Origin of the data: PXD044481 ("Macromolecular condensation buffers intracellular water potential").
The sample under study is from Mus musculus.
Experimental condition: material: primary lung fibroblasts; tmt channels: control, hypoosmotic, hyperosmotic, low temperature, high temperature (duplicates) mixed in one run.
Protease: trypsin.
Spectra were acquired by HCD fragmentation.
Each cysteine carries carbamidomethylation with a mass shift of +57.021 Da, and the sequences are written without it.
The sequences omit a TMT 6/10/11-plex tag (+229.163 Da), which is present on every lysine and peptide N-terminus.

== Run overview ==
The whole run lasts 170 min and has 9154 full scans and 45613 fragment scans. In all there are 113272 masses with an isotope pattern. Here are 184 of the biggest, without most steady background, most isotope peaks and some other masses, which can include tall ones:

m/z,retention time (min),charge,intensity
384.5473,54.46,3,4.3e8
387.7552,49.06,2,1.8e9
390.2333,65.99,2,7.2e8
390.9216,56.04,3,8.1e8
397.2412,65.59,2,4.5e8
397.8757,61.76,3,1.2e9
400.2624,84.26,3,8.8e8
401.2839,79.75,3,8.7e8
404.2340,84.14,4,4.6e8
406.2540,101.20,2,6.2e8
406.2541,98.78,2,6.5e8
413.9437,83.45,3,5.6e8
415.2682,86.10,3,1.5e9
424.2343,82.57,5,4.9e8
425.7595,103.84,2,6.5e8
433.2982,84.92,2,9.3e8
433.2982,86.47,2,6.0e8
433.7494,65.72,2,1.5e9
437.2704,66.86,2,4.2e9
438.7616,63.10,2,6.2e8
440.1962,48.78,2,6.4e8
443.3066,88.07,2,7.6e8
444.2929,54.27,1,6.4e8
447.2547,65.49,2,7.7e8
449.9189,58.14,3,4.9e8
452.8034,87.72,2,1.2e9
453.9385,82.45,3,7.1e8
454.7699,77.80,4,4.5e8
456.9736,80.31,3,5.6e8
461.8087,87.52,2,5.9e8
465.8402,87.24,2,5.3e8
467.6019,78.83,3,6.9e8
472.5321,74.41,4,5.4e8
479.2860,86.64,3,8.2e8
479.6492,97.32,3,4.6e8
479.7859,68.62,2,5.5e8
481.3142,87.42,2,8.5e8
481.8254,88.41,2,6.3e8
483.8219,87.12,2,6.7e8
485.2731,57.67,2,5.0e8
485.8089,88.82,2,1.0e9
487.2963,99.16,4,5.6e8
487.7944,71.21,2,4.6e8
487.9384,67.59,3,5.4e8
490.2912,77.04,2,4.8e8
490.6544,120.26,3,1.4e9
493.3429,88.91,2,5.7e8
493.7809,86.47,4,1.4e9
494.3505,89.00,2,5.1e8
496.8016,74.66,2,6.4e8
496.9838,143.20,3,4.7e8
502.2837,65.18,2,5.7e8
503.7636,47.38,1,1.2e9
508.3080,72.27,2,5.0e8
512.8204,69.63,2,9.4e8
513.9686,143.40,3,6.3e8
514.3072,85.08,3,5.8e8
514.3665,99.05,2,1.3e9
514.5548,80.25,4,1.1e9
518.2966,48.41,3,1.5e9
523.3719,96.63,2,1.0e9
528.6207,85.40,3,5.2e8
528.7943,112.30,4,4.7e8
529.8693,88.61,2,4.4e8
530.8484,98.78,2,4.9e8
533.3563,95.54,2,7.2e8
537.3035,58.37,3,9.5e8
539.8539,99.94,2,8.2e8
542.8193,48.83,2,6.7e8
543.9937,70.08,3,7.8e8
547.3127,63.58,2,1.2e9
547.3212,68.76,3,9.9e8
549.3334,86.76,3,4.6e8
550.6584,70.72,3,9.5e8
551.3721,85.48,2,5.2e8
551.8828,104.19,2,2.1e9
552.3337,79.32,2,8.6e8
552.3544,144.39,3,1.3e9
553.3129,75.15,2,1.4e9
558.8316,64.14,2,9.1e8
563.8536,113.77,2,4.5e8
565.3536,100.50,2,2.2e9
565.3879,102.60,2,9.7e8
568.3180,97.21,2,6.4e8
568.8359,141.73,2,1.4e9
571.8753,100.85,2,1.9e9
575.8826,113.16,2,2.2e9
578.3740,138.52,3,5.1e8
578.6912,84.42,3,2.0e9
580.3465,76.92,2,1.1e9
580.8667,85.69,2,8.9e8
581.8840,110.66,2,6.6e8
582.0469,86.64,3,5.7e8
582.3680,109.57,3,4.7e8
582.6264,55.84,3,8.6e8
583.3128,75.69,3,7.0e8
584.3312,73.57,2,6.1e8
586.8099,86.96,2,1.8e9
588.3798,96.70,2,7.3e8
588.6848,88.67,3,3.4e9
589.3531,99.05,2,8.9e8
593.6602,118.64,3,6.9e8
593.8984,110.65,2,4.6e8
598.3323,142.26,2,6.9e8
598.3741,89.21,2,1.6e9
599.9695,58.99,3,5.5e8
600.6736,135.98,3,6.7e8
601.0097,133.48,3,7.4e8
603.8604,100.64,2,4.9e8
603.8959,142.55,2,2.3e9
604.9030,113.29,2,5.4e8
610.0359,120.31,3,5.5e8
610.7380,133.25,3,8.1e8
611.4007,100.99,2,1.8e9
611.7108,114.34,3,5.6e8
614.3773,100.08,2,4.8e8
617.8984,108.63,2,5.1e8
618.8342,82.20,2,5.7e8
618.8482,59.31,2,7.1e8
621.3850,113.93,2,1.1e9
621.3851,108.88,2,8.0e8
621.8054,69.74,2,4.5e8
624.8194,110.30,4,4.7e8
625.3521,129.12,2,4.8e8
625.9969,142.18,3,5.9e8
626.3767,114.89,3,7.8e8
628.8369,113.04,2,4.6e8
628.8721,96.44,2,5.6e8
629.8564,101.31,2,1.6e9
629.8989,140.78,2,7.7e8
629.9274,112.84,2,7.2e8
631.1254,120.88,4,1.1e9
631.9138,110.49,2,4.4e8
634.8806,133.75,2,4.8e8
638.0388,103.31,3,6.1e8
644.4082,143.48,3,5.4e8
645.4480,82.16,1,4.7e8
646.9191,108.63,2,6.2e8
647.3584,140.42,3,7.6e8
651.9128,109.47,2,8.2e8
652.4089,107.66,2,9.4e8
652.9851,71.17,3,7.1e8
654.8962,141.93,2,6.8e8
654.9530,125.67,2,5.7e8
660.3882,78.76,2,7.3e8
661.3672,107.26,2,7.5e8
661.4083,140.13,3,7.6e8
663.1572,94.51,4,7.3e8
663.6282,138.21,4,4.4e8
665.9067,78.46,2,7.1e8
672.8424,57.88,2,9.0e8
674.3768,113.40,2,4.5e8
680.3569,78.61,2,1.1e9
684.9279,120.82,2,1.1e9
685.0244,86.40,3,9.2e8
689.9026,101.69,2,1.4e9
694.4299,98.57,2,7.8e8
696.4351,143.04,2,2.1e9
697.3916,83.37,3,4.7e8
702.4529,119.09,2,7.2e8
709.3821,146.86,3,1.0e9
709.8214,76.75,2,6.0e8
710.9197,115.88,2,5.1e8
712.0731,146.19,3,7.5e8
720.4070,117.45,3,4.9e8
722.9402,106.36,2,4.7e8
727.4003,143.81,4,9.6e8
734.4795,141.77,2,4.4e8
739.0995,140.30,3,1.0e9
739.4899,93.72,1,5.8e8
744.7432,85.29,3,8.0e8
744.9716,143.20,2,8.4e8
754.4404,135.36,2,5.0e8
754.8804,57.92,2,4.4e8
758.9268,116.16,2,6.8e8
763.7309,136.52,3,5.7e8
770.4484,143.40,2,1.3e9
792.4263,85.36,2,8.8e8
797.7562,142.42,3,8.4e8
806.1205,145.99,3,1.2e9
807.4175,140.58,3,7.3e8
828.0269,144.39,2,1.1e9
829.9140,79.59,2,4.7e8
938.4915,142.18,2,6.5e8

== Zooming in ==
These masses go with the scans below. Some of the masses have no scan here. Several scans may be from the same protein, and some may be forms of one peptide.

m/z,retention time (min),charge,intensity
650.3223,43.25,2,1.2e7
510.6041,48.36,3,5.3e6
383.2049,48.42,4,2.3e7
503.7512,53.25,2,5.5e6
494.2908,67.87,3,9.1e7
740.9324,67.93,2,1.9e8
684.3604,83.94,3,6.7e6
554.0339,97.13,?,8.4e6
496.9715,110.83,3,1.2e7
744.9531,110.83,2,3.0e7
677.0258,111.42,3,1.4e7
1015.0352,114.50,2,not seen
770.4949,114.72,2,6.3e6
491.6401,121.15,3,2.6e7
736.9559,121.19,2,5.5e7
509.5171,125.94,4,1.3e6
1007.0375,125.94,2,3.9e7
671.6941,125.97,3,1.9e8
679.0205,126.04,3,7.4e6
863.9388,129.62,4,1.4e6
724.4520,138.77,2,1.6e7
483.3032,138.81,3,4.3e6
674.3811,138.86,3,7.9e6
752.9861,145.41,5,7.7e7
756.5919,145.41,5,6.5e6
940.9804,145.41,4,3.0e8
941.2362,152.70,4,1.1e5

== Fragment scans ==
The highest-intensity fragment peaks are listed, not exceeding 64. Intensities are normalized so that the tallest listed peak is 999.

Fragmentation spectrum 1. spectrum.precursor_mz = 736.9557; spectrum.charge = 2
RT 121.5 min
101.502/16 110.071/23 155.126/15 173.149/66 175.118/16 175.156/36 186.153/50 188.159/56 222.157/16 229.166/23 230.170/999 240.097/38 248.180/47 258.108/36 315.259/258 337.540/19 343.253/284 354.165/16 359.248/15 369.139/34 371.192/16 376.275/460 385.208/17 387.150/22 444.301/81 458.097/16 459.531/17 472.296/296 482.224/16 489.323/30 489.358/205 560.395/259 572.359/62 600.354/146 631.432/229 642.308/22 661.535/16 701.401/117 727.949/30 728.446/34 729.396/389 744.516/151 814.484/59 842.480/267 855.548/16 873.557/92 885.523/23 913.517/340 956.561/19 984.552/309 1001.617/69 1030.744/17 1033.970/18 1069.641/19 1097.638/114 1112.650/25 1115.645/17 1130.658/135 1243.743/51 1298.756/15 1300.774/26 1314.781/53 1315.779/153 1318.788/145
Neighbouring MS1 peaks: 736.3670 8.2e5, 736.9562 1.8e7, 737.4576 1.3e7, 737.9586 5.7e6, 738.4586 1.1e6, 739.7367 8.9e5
Peptide candidates:
1) IEQELAAIK (99%)
From: Collagen alpha-1(XII) chain (Col12a1, Q60847)
Explained peaks:
376.275 → y1
489.358 → y2
560.395 → y3
631.432 → y4
744.516 → y5
873.557 → y6
1001.617 → y7
1130.658 → y8
343.253 → b1
472.296 → b2
600.354 → b3
729.396 → b4
842.480 → b5
913.517 → b6
984.552 → b7
1097.638 → b8
359.248 → y1-NH3
855.548 → y6-H2O
1112.650 → y8-H2O
315.259 → a1
444.301 → a2
572.359 → a3
701.401 → a4
814.484 → a5
885.523 → a6
956.561 → a7
1069.641 → a8
727.949 → parent-H2O^2+
728.446 → parent-NH3^2+
240.097 → int EQ-H2O
258.108 → int EQ
369.139 → int EQE-H2O
371.192 → int QEL
385.208 → int ELAA
387.150 → int EQE
230.170 → whole tag

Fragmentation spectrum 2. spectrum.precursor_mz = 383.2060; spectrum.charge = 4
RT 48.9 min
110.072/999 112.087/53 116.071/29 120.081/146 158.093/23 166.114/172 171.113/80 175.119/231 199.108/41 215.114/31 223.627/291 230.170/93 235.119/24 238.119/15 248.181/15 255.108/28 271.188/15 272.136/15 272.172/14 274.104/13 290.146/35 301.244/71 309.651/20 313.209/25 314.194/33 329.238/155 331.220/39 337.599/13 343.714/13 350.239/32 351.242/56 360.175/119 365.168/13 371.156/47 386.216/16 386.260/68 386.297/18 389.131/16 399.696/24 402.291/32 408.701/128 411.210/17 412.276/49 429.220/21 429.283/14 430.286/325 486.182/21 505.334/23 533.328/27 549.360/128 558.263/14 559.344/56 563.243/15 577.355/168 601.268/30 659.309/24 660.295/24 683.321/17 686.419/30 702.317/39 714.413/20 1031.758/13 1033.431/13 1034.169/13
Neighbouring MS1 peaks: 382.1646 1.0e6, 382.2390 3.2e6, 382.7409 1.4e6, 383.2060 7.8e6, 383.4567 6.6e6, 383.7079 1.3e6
Peptide candidates:
1) VTFHPTGDDRR (99%)
From: Collagen alpha-1(XII) chain (Col12a1, Q60847)
Explained peaks:
175.119 → y1
331.220 → y2
166.114 → y2^2+
223.627 → y3^2+
309.651 → y5^2+
360.175 → y6^2+
408.701 → y7^2+
329.238 → b1
430.286 → b2
577.355 → b3
714.413 → b4
158.093 → y1-NH3
313.209 → y2-H2O
314.194 → y2-NH3
429.220 → y3-NH3
215.114 → y3-NH3^2+
272.136 → y4-H2O^2+
601.268 → y5-NH3
702.317 → y6-NH3
399.696 → y7-H2O^2+
412.276 → b2-H2O
559.344 → b3-H2O
301.244 → a1
402.291 → a2
549.360 → a3
686.419 → a4
171.113 → int PT-CO
199.108 → int PT
235.119 → int HP
274.104 → int TGD
371.156 → int PTGD
389.131 → int TGDD
486.182 → int PTGDD
110.072 → Imm-H
112.087 → Imm-R-NH3
120.081 → Imm-F
230.170 → whole tag

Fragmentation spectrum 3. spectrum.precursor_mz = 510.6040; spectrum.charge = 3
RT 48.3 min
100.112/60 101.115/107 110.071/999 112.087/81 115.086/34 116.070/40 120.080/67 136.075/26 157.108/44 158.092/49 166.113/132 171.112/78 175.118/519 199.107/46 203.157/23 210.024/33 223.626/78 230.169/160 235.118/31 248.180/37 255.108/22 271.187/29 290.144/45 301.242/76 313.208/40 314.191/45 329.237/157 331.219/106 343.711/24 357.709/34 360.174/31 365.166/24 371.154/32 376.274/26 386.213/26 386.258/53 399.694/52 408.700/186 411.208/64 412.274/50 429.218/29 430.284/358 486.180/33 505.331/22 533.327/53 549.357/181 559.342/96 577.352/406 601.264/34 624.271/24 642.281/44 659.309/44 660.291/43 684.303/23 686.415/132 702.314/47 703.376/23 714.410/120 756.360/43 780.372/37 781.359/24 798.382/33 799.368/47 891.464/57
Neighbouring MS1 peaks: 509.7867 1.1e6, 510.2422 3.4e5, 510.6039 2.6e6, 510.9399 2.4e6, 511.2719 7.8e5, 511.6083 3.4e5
Same neutral mass as scan 2, in a different charge state. Shared peaks include that scan's b3, b4, y1, y2, y2^2+, y3^2+, y6^2+ and y7^2+.
Peptide candidates:
1) VTFHPTGDDRR (99%)
From: Collagen alpha-1(XII) chain (Col12a1, Q60847)
Explained peaks:
175.118 → y1
331.219 → y2
166.113 → y2^2+
223.626 → y3^2+
360.174 → y6^2+
408.700 → y7^2+
329.237 → b1
430.284 → b2
577.352 → b3
714.410 → b4
357.709 → b4^2+
157.108 → y1-H2O
158.092 → y1-NH3
313.208 → y2-H2O
314.191 → y2-NH3
429.218 → y3-NH3
601.264 → y5-NH3
702.314 → y6-NH3
798.382 → y7-H2O
799.368 → y7-NH3
399.694 → y7-H2O^2+
412.274 → b2-H2O
559.342 → b3-H2O
301.242 → a1
549.357 → a3
686.415 → a4
171.112 → int PT-CO
199.107 → int PT
235.118 → int HP
371.154 → int PTGD
486.180 → int PTGDD
642.281 → int PTGDDR
110.071 → Imm-H
112.087 → Imm-R-NH3
120.080 → Imm-F
230.169 → whole tag

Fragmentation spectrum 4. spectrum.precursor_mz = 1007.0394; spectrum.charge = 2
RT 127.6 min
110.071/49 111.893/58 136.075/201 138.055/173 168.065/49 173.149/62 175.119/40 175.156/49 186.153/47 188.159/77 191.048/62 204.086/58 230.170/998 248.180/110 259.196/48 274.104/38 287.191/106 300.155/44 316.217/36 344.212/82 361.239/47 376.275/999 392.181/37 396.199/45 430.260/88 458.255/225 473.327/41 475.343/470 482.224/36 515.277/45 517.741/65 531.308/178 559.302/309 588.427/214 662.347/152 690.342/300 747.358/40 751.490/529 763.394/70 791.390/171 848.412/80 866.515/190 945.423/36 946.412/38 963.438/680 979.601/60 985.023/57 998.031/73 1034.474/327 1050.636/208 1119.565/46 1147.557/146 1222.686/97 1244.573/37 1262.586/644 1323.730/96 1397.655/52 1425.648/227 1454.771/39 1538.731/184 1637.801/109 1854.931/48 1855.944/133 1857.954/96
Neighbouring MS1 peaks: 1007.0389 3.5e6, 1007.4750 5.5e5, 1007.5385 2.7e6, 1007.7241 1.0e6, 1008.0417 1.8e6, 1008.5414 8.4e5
Peptide candidates:
1) GGNTMTGDAIDYLVK (99%)
From: Collagen alpha-1(XII) chain (Col12a1, Q60847)
Explained peaks:
376.275 → y1
475.343 → y2
588.427 → y3
751.490 → y4
866.515 → y5
979.601 → y6
1050.636 → y7
1222.686 → y9
1323.730 → y10
1454.771 → y11
287.191 → b1
344.212 → b2
458.255 → b3
559.302 → b4
690.342 → b5
791.390 → b6
848.412 → b7
963.438 → b8
1034.474 → b9
1147.557 → b10
1262.586 → b11
1425.648 → b12
1538.731 → b13
1637.801 → b14
945.423 → b8-H2O
946.412 → b8-NH3
1244.573 → b11-H2O
259.196 → a1
316.217 → a2
430.260 → a3
531.308 → a4
662.347 → a5
763.394 → a6
1119.565 → a10
1397.655 → a12
998.031 → parent-H2O^2+
274.104 → int TGD
300.155 → int DAI
392.181 → int IDY
136.075 → Imm-Y
230.170 → whole tag

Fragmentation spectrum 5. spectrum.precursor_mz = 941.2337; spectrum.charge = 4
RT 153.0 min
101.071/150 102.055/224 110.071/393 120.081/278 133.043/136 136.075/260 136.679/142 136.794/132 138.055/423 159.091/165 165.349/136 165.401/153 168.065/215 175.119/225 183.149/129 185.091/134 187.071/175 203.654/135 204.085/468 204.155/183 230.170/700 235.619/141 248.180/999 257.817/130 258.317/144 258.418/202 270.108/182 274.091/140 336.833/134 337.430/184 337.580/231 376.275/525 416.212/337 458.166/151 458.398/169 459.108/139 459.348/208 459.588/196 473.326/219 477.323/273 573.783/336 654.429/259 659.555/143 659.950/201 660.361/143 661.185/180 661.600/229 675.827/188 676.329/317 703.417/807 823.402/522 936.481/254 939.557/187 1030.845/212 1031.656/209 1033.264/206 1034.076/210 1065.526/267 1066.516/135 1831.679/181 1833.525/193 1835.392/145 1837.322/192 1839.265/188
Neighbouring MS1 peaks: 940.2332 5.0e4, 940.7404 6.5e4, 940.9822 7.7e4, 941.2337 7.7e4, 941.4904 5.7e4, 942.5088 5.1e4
Peptide candidates:
1) SLYDDIEAGETTLPGDAIHTMIENLQPETK isolated at M+2 (60%)
From: Collagen alpha-1(XII) chain (Col12a1, Q60847), if the peptide is right
Explained peaks:
376.275 → y1
477.323 → y2
703.417 → y4
823.402 → b5
936.481 → b6
1065.526 → b7
270.108 → int PGD
101.071 → Imm-Q
102.055 → Imm-E
110.071 → Imm-H
136.075 → Imm-Y
230.170 → whole tag

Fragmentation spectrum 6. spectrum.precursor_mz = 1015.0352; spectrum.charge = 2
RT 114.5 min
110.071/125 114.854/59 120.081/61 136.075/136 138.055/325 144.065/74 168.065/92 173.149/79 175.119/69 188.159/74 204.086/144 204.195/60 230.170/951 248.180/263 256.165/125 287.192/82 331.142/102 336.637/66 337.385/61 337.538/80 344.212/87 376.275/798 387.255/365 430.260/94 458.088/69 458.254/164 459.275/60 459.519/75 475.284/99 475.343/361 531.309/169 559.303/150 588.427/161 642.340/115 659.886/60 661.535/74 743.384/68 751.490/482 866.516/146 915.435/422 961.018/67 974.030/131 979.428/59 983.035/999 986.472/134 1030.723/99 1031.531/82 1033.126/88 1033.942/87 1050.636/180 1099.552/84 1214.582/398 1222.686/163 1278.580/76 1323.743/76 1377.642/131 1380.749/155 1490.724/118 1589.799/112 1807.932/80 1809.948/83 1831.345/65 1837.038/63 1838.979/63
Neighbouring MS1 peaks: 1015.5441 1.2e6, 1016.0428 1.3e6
Against scan 4, the neutral mass is about 15.99 Da heavier. Recurring here: that scan's y1, y2, y3, y4, y5, y7, y9 and y10. Shifted by that mass: scan 4's b8 to 979.428, b11 to 1278.580.
Peptide candidates:
1) GGNTM[Oxidation]TGDAIDYLVK (99%)
From: Collagen alpha-1(XII) chain (Col12a1, Q60847)
Explained peaks:
376.275 → y1
475.343 → y2
588.427 → y3
751.490 → y4
866.516 → y5
1050.636 → y7
1222.686 → y9
1323.743 → y10
287.192 → b1
344.212 → b2
458.254 → b3
559.303 → b4
979.428 → b8
1278.580 → b11
642.340 → b5-CH4SO
743.384 → b6-CH4SO
915.435 → b8-CH4SO
986.472 → b9-CH4SO
1099.552 → b10-CH4SO
1214.582 → b11-CH4SO
1377.642 → b12-CH4SO
1490.724 → b13-CH4SO
1589.799 → b14-CH4SO
430.260 → a3
531.309 → a4
983.035 → parent-CH4SO^2+
136.075 → Imm-Y
230.170 → whole tag

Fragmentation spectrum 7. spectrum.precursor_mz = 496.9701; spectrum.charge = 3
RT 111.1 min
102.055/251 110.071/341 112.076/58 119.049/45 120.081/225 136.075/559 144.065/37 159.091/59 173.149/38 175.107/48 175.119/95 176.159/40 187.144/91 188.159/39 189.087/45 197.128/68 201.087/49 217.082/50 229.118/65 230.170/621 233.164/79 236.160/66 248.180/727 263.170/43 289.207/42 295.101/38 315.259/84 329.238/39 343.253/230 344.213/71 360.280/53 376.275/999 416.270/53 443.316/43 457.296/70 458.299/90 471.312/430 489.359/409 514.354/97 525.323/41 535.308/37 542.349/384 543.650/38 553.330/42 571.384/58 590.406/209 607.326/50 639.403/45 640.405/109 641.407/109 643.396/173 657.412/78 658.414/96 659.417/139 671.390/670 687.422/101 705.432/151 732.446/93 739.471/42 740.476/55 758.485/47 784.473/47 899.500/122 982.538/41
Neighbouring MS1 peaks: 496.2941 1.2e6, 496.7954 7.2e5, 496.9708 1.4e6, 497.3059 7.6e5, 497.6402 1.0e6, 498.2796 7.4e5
Peptide candidates:
1) LQAEIDTLK (99%)
From: Keratin, type II cytoskeletal 7 (Krt7, Q9DCV7) (or a close relative)
Explained peaks:
376.275 → y1
489.359 → y2
590.406 → y3
705.432 → y4
343.253 → b1
471.312 → b2
542.349 → b3
671.390 → b4
784.473 → b5
899.500 → b6
687.422 → y4-H2O
344.213 → y4-H2O^2+
525.323 → b3-NH3
982.538 → b7-H2O
315.259 → a1
443.316 → a2
514.354 → a3
643.396 → a4
189.087 → int DT-CO
201.087 → int AE
217.082 → int DT
229.118 → int ID
102.055 → Imm-E
230.170 → whole tag

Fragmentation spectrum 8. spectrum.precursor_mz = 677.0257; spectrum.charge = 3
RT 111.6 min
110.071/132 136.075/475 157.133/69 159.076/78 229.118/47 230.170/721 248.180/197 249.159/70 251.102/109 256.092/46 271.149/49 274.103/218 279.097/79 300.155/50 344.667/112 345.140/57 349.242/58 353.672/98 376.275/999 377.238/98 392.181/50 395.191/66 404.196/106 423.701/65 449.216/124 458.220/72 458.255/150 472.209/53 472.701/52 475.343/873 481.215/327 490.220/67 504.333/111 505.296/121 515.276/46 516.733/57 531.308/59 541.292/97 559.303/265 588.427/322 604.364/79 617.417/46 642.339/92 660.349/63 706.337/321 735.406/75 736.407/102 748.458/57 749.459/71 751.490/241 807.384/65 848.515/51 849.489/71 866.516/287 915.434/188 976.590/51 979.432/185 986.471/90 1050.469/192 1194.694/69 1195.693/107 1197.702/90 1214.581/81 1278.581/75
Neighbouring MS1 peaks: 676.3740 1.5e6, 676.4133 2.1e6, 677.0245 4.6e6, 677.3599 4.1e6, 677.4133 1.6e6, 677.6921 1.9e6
Same neutral mass as scan 6, at another charge, but 3 min earlier. The peaks in common include scan 6's b4, b8, b11, y1, y2, y3, y4 and y5.
Peptide candidates:
1) GGNTM[Oxidation]TGDAIDYLVK (99%)
From: Collagen alpha-1(XII) chain (Col12a1, Q60847)
Explained peaks:
376.275 → y1
475.343 → y2
588.427 → y3
751.490 → y4
866.516 → y5
458.255 → b3
559.303 → b4
706.337 → b5
807.384 → b6
979.432 → b8
1050.469 → b9
1278.581 → b11
849.489 → y5-NH3
541.292 → b4-H2O
642.339 → b5-CH4SO
915.434 → b8-CH4SO
986.471 → b9-CH4SO
1214.581 → b11-CH4SO
531.308 → a4
159.076 → int TG
229.118 → int ID
251.102 → int DY-CO
256.092 → int TGD-H2O
274.103 → int TGD
279.097 → int DY
300.155 → int DAI
345.140 → int TGDA
392.181 → int IDY
136.075 → Imm-Y
230.170 → whole tag
Likely interfering peptide: FQVMIQK (2+), giving y2 504.333, b2 505.296, b3 604.364, y3 617.417, b4 735.406, y4 748.458

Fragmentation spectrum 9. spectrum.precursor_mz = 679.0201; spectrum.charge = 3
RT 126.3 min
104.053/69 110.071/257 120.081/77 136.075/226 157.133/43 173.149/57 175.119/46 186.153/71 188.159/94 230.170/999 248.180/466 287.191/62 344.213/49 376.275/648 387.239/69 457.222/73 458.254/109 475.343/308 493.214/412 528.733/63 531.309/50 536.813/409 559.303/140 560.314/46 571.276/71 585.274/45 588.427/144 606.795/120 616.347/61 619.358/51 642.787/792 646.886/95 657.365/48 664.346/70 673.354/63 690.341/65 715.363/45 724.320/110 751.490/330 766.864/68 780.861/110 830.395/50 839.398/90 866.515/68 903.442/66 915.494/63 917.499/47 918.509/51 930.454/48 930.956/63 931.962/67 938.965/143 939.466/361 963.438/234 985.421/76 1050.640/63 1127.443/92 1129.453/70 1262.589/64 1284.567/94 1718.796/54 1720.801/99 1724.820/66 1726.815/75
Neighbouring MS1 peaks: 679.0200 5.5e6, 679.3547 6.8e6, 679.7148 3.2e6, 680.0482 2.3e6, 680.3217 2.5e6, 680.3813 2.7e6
Relative to scan 4, this peptide measures about 21.97 Da heavier. The peaks in common include that scan's b4, b5, y1, y2, y3, y4, y5 and y7. Moved by the same mass: that scan's b8 to 985.421, b11 to 1284.567.
Peptide candidates:
1) GGNTMTGDAIDYLVK with a sodium ion in place of a proton (+21.982 Da) (unlocalised) (90%)
From: Collagen alpha-1(XII) chain (Col12a1, Q60847)
Explained peaks:
376.275 → y1
475.343 → y2
588.427 → y3
751.490 → y4
866.515 → y5
1050.640 → y7
673.354 → y10^2+
287.191 → b1
344.213 → b2
458.254 → b3
559.303 → b4
690.341 → b5
985.421 → b8
1284.567 → b11
830.395 → b7-H2O
531.309 → a4
104.053 → Imm-M
136.075 → Imm-Y
230.170 → whole tag

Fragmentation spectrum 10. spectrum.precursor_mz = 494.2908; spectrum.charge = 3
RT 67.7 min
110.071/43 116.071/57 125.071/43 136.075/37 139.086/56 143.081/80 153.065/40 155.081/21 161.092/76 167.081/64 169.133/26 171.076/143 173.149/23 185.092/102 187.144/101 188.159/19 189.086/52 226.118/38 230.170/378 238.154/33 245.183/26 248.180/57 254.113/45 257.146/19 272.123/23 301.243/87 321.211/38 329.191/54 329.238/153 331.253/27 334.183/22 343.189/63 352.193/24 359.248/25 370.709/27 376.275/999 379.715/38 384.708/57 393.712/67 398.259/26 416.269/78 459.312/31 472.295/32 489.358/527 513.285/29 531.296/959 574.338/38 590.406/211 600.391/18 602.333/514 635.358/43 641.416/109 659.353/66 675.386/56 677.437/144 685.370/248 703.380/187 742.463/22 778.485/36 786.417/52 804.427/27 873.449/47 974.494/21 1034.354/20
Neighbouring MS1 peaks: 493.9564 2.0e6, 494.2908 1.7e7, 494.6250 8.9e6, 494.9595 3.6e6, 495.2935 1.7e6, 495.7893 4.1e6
Peptide candidates:
1) VSDATTSTLK (99%)
From: Collagen alpha-1(XII) chain (Col12a1, Q60847)
Explained peaks:
376.275 → y1
489.358 → y2
245.183 → y2^2+
590.406 → y3
677.437 → y4
778.485 → y5
329.238 → b1
416.269 → b2
531.296 → b3
602.333 → b4
703.380 → b5
804.427 → b6
359.248 → y1-NH3
398.259 → b2-H2O
513.285 → b3-H2O
685.370 → b5-H2O
786.417 → b6-H2O
873.449 → b7-H2O
974.494 → b8-H2O
301.243 → a1
574.338 → a4
675.386 → a5
161.092 → int TS-CO
171.076 → int TS-H2O
189.086 → int TS
230.170 → whole tag

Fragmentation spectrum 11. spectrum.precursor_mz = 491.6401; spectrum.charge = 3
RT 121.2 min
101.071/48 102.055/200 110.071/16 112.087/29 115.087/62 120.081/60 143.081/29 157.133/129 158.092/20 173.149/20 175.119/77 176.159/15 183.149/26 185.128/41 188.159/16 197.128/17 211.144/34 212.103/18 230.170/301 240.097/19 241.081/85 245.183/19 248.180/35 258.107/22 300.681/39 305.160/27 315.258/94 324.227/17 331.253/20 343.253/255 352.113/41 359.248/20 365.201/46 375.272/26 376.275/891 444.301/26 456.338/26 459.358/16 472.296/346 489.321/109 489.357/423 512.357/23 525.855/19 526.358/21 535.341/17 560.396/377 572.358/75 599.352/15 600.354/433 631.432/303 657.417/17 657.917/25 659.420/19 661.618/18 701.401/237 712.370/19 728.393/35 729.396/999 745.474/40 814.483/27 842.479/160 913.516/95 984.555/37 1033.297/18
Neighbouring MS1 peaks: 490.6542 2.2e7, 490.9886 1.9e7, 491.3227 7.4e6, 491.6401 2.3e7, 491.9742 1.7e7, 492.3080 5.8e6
Same neutral mass as scan 1, in a different charge state and at about the same time. Shared peaks include that scan's b4, b5, b6, b7, y1, y2, y3 and y4.
Peptide candidates:
1) IEQELAAIK (99%)
From: Collagen alpha-1(XII) chain (Col12a1, Q60847)
Explained peaks:
376.275 → y1
489.357 → y2
245.183 → y2^2+
560.396 → y3
631.432 → y4
343.253 → b1
472.296 → b2
600.354 → b3
729.396 → b4
842.479 → b5
913.516 → b6
984.555 → b7
359.248 → y1-NH3
712.370 → b4-NH3
315.258 → a1
444.301 → a2
572.358 → a3
701.401 → a4
814.483 → a5
115.087 → int AA-CO
143.081 → int AA
157.133 → int LA-CO
185.128 → int LA
240.097 → int EQ-H2O
258.107 → int EQ
101.071 → Imm-Q
102.055 → Imm-E
230.170 → whole tag

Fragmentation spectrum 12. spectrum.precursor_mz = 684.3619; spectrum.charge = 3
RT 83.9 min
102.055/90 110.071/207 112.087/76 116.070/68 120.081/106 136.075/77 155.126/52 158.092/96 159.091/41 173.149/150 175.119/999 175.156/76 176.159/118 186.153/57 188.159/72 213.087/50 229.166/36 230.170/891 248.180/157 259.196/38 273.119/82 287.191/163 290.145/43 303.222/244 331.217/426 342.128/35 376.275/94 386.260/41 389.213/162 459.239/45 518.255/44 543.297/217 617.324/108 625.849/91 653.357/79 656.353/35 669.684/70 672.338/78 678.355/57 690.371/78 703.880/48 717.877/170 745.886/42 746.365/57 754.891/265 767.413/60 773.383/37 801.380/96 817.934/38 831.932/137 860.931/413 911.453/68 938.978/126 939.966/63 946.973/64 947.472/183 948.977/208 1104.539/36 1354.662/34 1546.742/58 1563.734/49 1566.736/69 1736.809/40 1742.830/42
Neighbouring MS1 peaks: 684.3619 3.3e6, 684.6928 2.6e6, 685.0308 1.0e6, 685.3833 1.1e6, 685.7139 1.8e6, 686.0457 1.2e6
Peptide candidates:
1) TPDEEFKEVEVDR (99%)
From: Collagen alpha-1(XII) chain (Col12a1, Q60847)
Explained peaks:
175.119 → y1
290.145 → y2
389.213 → y3
518.255 → y4
617.324 → y5
746.365 → y6
625.849 → y8^2+
690.371 → y9^2+
754.891 → y10^2+
860.931 → y12^2+
331.217 → b1
543.297 → b3
672.338 → b4
801.380 → b5
653.357 → b7^2+
717.877 → b8^2+
767.413 → b9^2+
831.932 → b10^2+
938.978 → b12^2+
158.092 → y1-NH3
273.119 → y2-NH3
745.886 → y10-H2O^2+
303.222 → a1
773.383 → a5
678.355 → parent-H2O^3+
213.087 → int PD
342.128 → int PDE
102.055 → Imm-E
112.087 → Imm-R-NH3
120.081 → Imm-F
230.170 → whole tag

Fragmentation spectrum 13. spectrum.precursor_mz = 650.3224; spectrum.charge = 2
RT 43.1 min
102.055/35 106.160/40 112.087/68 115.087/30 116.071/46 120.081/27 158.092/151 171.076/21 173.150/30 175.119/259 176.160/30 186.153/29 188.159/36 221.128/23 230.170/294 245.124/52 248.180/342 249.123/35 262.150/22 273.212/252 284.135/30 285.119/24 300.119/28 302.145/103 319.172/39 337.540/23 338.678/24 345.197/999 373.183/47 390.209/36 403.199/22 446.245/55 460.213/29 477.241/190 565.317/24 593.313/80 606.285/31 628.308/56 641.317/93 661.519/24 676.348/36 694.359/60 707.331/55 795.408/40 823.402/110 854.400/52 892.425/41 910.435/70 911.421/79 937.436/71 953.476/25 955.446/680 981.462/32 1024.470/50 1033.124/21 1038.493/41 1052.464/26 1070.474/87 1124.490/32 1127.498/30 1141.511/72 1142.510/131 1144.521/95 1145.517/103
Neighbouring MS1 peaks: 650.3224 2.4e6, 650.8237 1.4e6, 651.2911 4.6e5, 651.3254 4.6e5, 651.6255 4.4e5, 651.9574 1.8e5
Peptide candidates:
1) N[Deamidated]TFTESAGSR (99%)
From: Collagen alpha-1(XII) chain (Col12a1, Q60847)
Explained peaks:
175.119 → y1
262.150 → y2
319.172 → y3
390.209 → y4
477.241 → y5
606.285 → y6
707.331 → y7
854.400 → y8
955.446 → y9
345.197 → b1
446.245 → b2
593.313 → b3
694.359 → b4
823.402 → b5
910.435 → b6
981.462 → b7
1038.493 → b8
158.092 → y1-NH3
245.124 → y2-NH3
302.145 → y3-NH3
373.183 → y4-NH3
460.213 → y5-NH3
937.436 → y9-H2O
676.348 → b4-H2O
892.425 → b6-H2O
565.317 → a3
795.408 → a5
953.476 → a7
641.317 → parent-H2O^2+
221.128 → int TF-CO
249.123 → int TF
102.055 → Imm-E
112.087 → Imm-R-NH3
120.081 → Imm-F
230.170 → whole tag

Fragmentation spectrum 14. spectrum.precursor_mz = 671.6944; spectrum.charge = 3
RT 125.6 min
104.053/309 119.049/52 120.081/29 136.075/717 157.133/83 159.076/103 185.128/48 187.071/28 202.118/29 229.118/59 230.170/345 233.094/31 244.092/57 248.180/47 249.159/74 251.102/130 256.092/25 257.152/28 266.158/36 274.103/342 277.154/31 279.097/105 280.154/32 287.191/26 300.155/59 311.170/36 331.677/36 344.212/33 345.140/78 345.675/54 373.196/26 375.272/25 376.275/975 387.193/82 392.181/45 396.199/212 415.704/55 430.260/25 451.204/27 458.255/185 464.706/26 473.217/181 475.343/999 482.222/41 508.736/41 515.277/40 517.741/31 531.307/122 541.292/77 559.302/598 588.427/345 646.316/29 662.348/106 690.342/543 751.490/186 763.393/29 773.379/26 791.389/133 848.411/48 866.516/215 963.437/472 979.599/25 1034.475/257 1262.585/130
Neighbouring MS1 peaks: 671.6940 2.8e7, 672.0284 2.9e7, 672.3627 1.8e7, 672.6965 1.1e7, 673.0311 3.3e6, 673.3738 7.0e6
The same neutral mass as scan 4, at another charge, but 2 min earlier. The peaks in common include that scan's b9, b11, y1, y2, y3, y4, y5 and y6.
Peptide candidates:
1) GGNTMTGDAIDYLVK (99%)
From: Collagen alpha-1(XII) chain (Col12a1, Q60847)
Explained peaks:
376.275 → y1
475.343 → y2
588.427 → y3
751.490 → y4
866.516 → y5
979.599 → y6
287.191 → b1
344.212 → b2
458.255 → b3
559.302 → b4
690.342 → b5
791.389 → b6
848.411 → b7
963.437 → b8
1034.475 → b9
1262.585 → b11
541.292 → b4-H2O
773.379 → b6-H2O
430.260 → a3
531.307 → a4
662.348 → a5
763.393 → a6
157.133 → int AI-CO
159.076 → int TG
185.128 → int AI
187.071 → int DA
229.118 → int ID
233.094 → int TM
244.092 → int GDA
249.159 → int YL-CO
251.102 → int DY-CO
256.092 → int TGD-H2O
274.103 → int TGD
277.154 → int YL
279.097 → int DY
300.155 → int DAI
345.140 → int TGDA
392.181 → int IDY
104.053 → Imm-M
136.075 → Imm-Y
230.170 → whole tag

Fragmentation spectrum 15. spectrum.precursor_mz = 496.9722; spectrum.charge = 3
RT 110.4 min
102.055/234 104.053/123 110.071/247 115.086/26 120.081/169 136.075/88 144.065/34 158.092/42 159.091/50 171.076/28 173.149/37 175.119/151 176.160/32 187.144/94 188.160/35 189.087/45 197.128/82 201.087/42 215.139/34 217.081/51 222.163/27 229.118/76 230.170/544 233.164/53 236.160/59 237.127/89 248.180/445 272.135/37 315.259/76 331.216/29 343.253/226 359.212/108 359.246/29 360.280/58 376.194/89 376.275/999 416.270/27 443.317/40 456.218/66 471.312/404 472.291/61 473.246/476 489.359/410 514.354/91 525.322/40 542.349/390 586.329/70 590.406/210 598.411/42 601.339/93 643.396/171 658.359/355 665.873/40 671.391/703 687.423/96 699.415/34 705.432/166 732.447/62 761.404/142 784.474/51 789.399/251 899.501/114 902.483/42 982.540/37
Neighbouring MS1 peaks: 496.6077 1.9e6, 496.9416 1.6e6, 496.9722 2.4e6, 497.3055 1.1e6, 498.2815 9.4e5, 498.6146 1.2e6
Same precursor as scan 7. The peaks in common include scan 7's b3, b4, b5, b6, y1, y2, y3 and y4.
Peptide candidates:
1) LQAEIDTLK (99%)
From: Keratin, type II cytoskeletal 7 (Krt7, Q9DCV7) (or a close relative)
Explained peaks:
376.275 → y1
489.359 → y2
590.406 → y3
705.432 → y4
343.253 → b1
471.312 → b2
542.349 → b3
671.391 → b4
784.474 → b5
899.501 → b6
359.246 → y1-NH3
687.423 → y4-H2O
525.322 → b3-NH3
982.540 → b7-H2O
315.259 → a1
443.317 → a2
514.354 → a3
643.396 → a4
187.144 → int TL-CO
189.087 → int DT-CO
197.128 → int TL-H2O
201.087 → int AE
215.139 → int TL
217.081 → int DT
229.118 → int ID
102.055 → Imm-E
230.170 → whole tag
Likely interfering peptide: ELEGMLLPSNR (3+), giving y1 175.119, y3 376.194, y4 473.246, y5 586.329, b3 601.339, b4 658.359, y6 699.415, b5 789.399, b6 902.483

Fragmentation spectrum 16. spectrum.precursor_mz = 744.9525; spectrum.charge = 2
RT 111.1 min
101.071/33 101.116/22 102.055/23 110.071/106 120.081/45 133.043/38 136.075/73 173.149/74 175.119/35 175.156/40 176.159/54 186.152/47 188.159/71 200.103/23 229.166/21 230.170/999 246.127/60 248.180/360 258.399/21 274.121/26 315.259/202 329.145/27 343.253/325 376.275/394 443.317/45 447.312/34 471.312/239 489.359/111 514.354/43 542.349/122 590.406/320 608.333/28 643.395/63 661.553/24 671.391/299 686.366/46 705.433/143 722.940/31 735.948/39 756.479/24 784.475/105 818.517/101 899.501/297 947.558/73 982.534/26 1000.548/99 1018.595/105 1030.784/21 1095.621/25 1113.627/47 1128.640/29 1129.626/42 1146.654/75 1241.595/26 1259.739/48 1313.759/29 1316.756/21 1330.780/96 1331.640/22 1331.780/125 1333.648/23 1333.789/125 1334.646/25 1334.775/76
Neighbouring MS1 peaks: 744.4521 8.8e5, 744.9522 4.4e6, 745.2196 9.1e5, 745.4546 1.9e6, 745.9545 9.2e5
The same neutral mass as scan 7, at another charge and at about the same time. The peaks in common include that scan's b3, b4, b5, b6, y1, y2, y3 and y4.
Peptide candidates:
1) LQAEIDTLK (99%)
From: Keratin, type II cytoskeletal 7 (Krt7, Q9DCV7) (or a close relative)
Explained peaks:
376.275 → y1
489.359 → y2
590.406 → y3
705.433 → y4
818.517 → y5
947.558 → y6
1018.595 → y7
1146.654 → y8
343.253 → b1
471.312 → b2
542.349 → b3
671.391 → b4
784.475 → b5
899.501 → b6
1000.548 → b7
1113.627 → b8
1128.640 → y8-H2O
1129.626 → y8-NH3
982.534 → b7-H2O
1095.621 → b8-H2O
315.259 → a1
443.317 → a2
514.354 → a3
643.395 → a4
756.479 → a5
735.948 → parent-H2O^2+
200.103 → int QA
329.145 → int QAE
101.071 → Imm-Q
102.055 → Imm-E
230.170 → whole tag

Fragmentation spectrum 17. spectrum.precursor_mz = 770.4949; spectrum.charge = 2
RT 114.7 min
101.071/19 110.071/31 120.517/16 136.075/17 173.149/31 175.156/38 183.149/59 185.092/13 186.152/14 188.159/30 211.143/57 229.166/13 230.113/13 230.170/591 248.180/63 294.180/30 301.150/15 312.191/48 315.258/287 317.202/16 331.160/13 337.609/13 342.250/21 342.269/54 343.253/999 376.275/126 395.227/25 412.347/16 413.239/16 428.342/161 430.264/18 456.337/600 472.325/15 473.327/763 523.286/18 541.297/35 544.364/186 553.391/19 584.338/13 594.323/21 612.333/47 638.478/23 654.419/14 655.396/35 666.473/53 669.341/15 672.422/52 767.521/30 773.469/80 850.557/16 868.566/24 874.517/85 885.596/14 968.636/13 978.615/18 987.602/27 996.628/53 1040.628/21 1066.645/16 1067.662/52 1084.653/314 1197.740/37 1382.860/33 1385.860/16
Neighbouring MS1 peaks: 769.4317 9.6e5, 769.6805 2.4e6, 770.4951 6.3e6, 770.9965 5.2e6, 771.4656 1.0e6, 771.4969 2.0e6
Peptide candidates:
1) LIPLTTQAPK (99%)
From: Collagen alpha-1(XII) chain (Col12a1, Q60847)
Explained peaks:
376.275 → y1
473.327 → y2
544.364 → y3
672.422 → y4
773.469 → y5
874.517 → y6
987.602 → y7
1084.653 → y8
1197.740 → y9
343.253 → b1
456.337 → b2
553.391 → b3
666.473 → b4
767.521 → b5
868.566 → b6
996.628 → b7
1067.662 → b8
655.396 → y4-NH3
1066.645 → y8-H2O
850.557 → b6-H2O
978.615 → b7-H2O
315.258 → a1
428.342 → a2
638.478 → a4
968.636 → a7
183.149 → int IP-CO
211.143 → int IP
230.113 → int TQ
294.180 → int PLT-H2O
301.150 → int TQA
312.191 → int PLT
331.160 → int TTQ
413.239 → int PLTT
541.297 → int PLTTQ
612.333 → int PLTTQA
101.071 → Imm-Q
230.170 → whole tag

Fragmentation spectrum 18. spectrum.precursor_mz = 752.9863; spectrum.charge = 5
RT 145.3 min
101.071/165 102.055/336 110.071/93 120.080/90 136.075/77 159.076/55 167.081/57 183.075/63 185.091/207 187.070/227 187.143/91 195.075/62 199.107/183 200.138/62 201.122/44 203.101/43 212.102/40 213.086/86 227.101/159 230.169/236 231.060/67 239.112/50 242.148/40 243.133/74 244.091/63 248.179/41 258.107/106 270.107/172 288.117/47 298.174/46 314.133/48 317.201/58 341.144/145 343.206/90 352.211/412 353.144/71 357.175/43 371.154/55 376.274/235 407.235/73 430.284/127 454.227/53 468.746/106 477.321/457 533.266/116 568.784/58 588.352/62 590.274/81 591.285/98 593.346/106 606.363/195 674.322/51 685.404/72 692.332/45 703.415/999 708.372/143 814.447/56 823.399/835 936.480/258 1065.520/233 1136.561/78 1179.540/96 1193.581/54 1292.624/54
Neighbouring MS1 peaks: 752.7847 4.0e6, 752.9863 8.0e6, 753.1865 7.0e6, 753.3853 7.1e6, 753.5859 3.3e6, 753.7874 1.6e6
Peptide candidates:
1) SLYDDIEAGETTLPGDAIHTMIENLQPETK isolated at M+1 (85%)
From: Collagen alpha-1(XII) chain (Col12a1, Q60847)
Explained peaks:
376.274 → y1
477.321 → y2
606.363 → y3
703.415 → y4
352.211 → y4^2+
317.201 → b1
430.284 → b2
593.346 → b3
708.372 → b4
823.399 → b5
936.480 → b6
1065.520 → b7
1136.561 → b8
1193.581 → b9
588.352 → y3-H2O
685.404 → y4-H2O
343.206 → y4-H2O^2+
814.447 → y5-NH3
407.235 → y5-H2O^2+
159.076 → int GE-CO
185.091 → int TT-H2O
187.070 → int GE
199.107 → int PE-CO
203.101 → int TT
227.101 → int PE
231.060 → int DD
239.112 → int HT
242.148 → int LQ
243.133 → int IE
244.091 → int EN
258.107 → int EAG
270.107 → int PGD
288.117 → int GET
341.144 → int PGDA
357.175 → int IEN
454.227 → int PGDAI
591.285 → int PGDAIH
101.071 → Imm-Q
102.055 → Imm-E
110.071 → Imm-H
136.075 → Imm-Y
230.169 → whole tag

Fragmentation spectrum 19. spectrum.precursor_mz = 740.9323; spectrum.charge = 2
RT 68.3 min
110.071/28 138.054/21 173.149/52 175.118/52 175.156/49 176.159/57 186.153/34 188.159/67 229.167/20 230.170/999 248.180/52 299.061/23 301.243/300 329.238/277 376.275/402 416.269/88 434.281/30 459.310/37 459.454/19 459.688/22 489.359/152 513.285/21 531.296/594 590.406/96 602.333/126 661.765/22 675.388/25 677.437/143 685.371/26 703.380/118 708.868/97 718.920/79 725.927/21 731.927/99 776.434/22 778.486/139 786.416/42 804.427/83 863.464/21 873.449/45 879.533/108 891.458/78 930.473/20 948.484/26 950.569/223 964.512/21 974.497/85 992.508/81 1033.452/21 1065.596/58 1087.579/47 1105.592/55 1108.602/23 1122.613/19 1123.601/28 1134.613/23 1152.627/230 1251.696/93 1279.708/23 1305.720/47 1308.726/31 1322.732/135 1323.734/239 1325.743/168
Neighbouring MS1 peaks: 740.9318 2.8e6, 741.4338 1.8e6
Same neutral mass as scan 10, in a different charge state. The peaks in common include that scan's b4, b5, b6, y1, y2, y3, y4 and y5.
Peptide candidates:
1) VSDATTSTLK (99%)
From: Collagen alpha-1(XII) chain (Col12a1, Q60847)
Explained peaks:
376.275 → y1
489.359 → y2
590.406 → y3
677.437 → y4
778.486 → y5
879.533 → y6
950.569 → y7
1065.596 → y8
1152.627 → y9
329.238 → b1
416.269 → b2
531.296 → b3
602.333 → b4
703.380 → b5
804.427 → b6
891.458 → b7
992.508 → b8
1105.592 → b9
1134.613 → y9-H2O
513.285 → b3-H2O
685.371 → b5-H2O
786.416 → b6-H2O
873.449 → b7-H2O
974.497 → b8-H2O
1087.579 → b9-H2O
301.243 → a1
675.388 → a5
776.434 → a6
863.464 → a7
964.512 → a8
731.927 → parent-H2O^2+
230.170 → whole tag

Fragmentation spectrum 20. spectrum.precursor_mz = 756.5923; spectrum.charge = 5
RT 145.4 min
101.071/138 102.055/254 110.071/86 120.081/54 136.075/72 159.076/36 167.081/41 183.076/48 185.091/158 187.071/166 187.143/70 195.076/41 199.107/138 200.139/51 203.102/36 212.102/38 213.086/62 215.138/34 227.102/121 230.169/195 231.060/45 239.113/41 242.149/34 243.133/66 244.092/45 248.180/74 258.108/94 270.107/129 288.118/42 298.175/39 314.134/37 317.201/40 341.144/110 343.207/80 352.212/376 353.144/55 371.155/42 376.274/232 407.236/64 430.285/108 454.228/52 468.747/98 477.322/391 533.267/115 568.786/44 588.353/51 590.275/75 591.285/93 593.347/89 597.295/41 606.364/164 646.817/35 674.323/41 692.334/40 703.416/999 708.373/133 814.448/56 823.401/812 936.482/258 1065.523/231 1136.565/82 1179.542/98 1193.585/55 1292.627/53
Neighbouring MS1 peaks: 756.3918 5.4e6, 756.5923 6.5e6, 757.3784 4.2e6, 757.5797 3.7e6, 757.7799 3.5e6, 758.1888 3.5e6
Peptide candidates:
1) SLYDDIEAGETTLP[Oxidation]GDAIHTMIENLQPETK isolated at M+3 (65%)
2) SLYDDIEAGETTLPGDAIHTM[Oxidation]IENLQPETK isolated at M+3 (20%)
From: Collagen alpha-1(XII) chain (Col12a1, Q60847)
Explained peaks for the first candidate:
376.274 → y1
477.322 → y2
606.364 → y3
703.416 → y4
352.212 → y4^2+
317.201 → b1
430.285 → b2
593.347 → b3
708.373 → b4
823.401 → b5
936.482 → b6
1065.523 → b7
1136.565 → b8
1193.585 → b9
588.353 → y3-H2O
343.207 → y4-H2O^2+
814.448 → y5-NH3
407.236 → y5-H2O^2+
159.076 → int GE-CO
185.091 → int TT-H2O
187.071 → int GE
187.143 → int TL-CO
199.107 → int PE-CO
203.102 → int TT
215.138 → int TL
227.102 → int PE
231.060 → int DD
239.113 → int HT
242.149 → int LQ
243.133 → int IE
244.092 → int EN
258.108 → int EAG
270.107 → int GET-H2O
288.118 → int GET
101.071 → Imm-Q
102.055 → Imm-E
110.071 → Imm-H
136.075 → Imm-Y
230.169 → whole tag

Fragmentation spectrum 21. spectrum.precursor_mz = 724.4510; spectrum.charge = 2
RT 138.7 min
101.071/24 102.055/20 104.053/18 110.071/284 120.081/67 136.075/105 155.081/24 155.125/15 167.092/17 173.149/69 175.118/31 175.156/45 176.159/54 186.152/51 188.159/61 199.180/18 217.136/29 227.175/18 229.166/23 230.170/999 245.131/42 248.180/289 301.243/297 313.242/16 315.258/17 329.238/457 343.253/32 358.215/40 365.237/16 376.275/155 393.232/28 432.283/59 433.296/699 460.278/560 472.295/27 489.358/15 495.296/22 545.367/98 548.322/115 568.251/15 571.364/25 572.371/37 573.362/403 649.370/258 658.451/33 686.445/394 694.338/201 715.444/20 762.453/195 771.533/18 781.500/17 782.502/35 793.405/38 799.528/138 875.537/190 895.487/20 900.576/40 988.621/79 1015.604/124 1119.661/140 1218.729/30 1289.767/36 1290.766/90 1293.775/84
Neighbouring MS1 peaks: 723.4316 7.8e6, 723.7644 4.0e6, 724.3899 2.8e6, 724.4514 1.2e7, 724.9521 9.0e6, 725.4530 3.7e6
Peptide candidates:
1) VMILITDGK (99%)
From: Collagen alpha-1(XII) chain (Col12a1, Q60847)
Explained peaks:
376.275 → y1
433.296 → y2
548.322 → y3
649.370 → y4
762.453 → y5
875.537 → y6
988.621 → y7
1119.661 → y8
329.238 → b1
460.278 → b2
573.362 → b3
686.445 → b4
799.528 → b5
900.576 → b6
1015.604 → b7
301.243 → a1
432.283 → a2
545.367 → a3
658.451 → a4
771.533 → a5
715.444 → parent-H2O^2+
199.180 → int IL-CO
217.136 → int MI-CO
227.175 → int IL
245.131 → int MI
358.215 → int MIL
104.053 → Imm-M
230.170 → whole tag

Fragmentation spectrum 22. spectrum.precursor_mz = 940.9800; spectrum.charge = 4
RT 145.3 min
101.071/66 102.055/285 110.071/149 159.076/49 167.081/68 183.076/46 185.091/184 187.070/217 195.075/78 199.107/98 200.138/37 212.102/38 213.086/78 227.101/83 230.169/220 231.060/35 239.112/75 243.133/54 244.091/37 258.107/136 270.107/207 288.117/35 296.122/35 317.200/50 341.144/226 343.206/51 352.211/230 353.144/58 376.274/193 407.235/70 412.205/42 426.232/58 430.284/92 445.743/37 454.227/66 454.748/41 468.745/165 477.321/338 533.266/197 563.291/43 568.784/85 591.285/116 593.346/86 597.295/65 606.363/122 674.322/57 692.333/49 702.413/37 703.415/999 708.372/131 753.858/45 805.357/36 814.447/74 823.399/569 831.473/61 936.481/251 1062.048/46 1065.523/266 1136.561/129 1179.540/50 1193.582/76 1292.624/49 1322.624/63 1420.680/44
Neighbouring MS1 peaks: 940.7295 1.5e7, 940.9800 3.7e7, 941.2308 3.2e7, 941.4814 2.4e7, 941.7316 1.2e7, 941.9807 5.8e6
Peptide candidates:
1) SLYDDIEAGETTLPGDAIHTMIENLQPETK isolated at M+1 (99%)
From: Collagen alpha-1(XII) chain (Col12a1, Q60847)
Explained peaks:
376.274 → y1
477.321 → y2
606.363 → y3
703.415 → y4
352.211 → y4^2+
831.473 → y5
1062.048 → y17^2+
317.200 → b1
430.284 → b2
593.346 → b3
708.372 → b4
823.399 → b5
936.481 → b6
1065.523 → b7
1136.561 → b8
1193.582 → b9
1322.624 → b10
343.206 → y4-H2O^2+
814.447 → y5-NH3
407.235 → y5-H2O^2+
159.076 → int GE-CO
187.070 → int GE
199.107 → int PE-CO
227.101 → int PE
231.060 → int DD
239.112 → int HT
243.133 → int IE
244.091 → int EN
258.107 → int EAG
270.107 → int PGD
288.117 → int GET
341.144 → int PGDA
454.227 → int PGDAI
591.285 → int PGDAIH
101.071 → Imm-Q
102.055 → Imm-E
110.071 → Imm-H
230.169 → whole tag

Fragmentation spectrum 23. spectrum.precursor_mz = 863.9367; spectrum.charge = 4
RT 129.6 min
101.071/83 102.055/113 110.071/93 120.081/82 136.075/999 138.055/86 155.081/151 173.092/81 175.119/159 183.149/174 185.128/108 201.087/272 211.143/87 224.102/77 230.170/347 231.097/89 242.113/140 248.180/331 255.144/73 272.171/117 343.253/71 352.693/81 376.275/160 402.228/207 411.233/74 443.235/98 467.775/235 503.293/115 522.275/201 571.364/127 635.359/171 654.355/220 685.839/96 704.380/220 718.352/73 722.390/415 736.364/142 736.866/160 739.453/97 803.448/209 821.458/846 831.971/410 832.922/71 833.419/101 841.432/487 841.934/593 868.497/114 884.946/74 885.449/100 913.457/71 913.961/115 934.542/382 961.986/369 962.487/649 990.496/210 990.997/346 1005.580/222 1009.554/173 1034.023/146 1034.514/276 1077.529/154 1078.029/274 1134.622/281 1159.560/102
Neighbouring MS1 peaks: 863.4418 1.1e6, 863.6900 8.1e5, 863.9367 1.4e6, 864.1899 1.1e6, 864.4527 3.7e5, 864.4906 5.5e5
Peptide candidates:
1) YEISVIAEYSSGPGSPLTGNAATEEVRGNPR isolated at M+2 (99%)
From: Collagen alpha-1(XII) chain (Col12a1, Q60847)
Explained peaks:
175.119 → y1
272.171 → y2
443.235 → y4
685.839 → y13^2+
736.364 → y14^2+
841.432 → y16^2+
884.946 → y17^2+
913.457 → y18^2+
961.986 → y19^2+
990.496 → y20^2+
1077.529 → y22^2+
522.275 → b2
635.359 → b3
722.390 → b4
821.458 → b5
934.542 → b6
1005.580 → b7
1134.622 → b8
255.144 → y2-NH3
832.922 → y16-NH3^2+
704.380 → b4-H2O
803.448 → b5-H2O
155.081 → int GP
173.092 → int AT
183.149 → int PL-CO
185.128 → int IA
201.087 → int AE
211.143 → int PL
224.102 → int SGP-H2O
231.097 → int TE
242.113 → int SGP
102.055 → Imm-E
136.075 → Imm-Y
230.170 → whole tag
736.866 → y14^2+ M+1
833.419 → y16-NH3^2+ M+1
841.934 → y16^2+ M+1
885.449 → y17^2+ M+1
913.961 → y18^2+ M+1
962.487 → y19^2+ M+1
990.997 → y20^2+ M+1
1078.029 → y22^2+ M+1

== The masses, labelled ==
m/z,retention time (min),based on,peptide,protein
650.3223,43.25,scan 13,N[Deamidated]TFTESAGSR,Col12a1
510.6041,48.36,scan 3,VTFHPTGDDRR,Col12a1
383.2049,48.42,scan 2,VTFHPTGDDRR,Col12a1
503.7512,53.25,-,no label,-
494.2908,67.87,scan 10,VSDATTSTLK,Col12a1
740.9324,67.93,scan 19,VSDATTSTLK,Col12a1
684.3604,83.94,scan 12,TPDEEFKEVEVDR,Col12a1
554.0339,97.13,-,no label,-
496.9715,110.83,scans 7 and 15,LQAEIDTLK,Krt7 (or a close relative)
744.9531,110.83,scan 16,LQAEIDTLK,Krt7 (or a close relative)
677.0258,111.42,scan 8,GGNTM[Oxidation]TGDAIDYLVK,Col12a1
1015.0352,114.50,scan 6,GGNTM[Oxidation]TGDAIDYLVK,Col12a1
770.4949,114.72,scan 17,LIPLTTQAPK,Col12a1
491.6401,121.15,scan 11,IEQELAAIK,Col12a1
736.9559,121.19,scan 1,IEQELAAIK,Col12a1
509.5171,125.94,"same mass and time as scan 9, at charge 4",GGNTMTGDAIDYLVK with a sodium ion in place of a proton (+21.982 Da) (unlocalised),Col12a1
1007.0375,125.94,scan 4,GGNTMTGDAIDYLVK,Col12a1
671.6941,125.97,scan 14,GGNTMTGDAIDYLVK,Col12a1
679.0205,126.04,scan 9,GGNTMTGDAIDYLVK with a sodium ion in place of a proton (+21.982 Da) (unlocalised),Col12a1
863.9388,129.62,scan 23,YEISVIAEYSSGPGSPLTGNAATEEVRGNPR isolated at M+2,Col12a1
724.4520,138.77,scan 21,VMILITDGK,Col12a1
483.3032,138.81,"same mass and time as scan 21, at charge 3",VMILITDGK,Col12a1
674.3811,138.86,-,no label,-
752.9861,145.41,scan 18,SLYDDIEAGETTLPGDAIHTMIENLQPETK isolated at M+1,Col12a1
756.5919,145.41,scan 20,SLYDDIEAGETTLP[Oxidation]GDAIHTMIENLQPETK isolated at M+3 (site uncertain),Col12a1
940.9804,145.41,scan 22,SLYDDIEAGETTLPGDAIHTMIENLQPETK isolated at M+1,Col12a1
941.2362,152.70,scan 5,SLYDDIEAGETTLPGDAIHTMIENLQPETK isolated at M+2 (uncertain),"Col12a1, if the peptide is right"

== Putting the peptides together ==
- Scans 1, 2, 3, 4, 6, 8, 9, 10, 11, 12, 13, 14, 17, 18, 19, 20, 21, 22 and 23: 10 peptides of Collagen alpha-1(XII) chain (Col12a1, Q60847). These scans cover residues 214-238, 544-552, 620-628, 788-818, 822-831, 941-970, 1119-1129, 1602-1614 and 1746-1755 of its 3120 residues. Scan 5 may belong here too.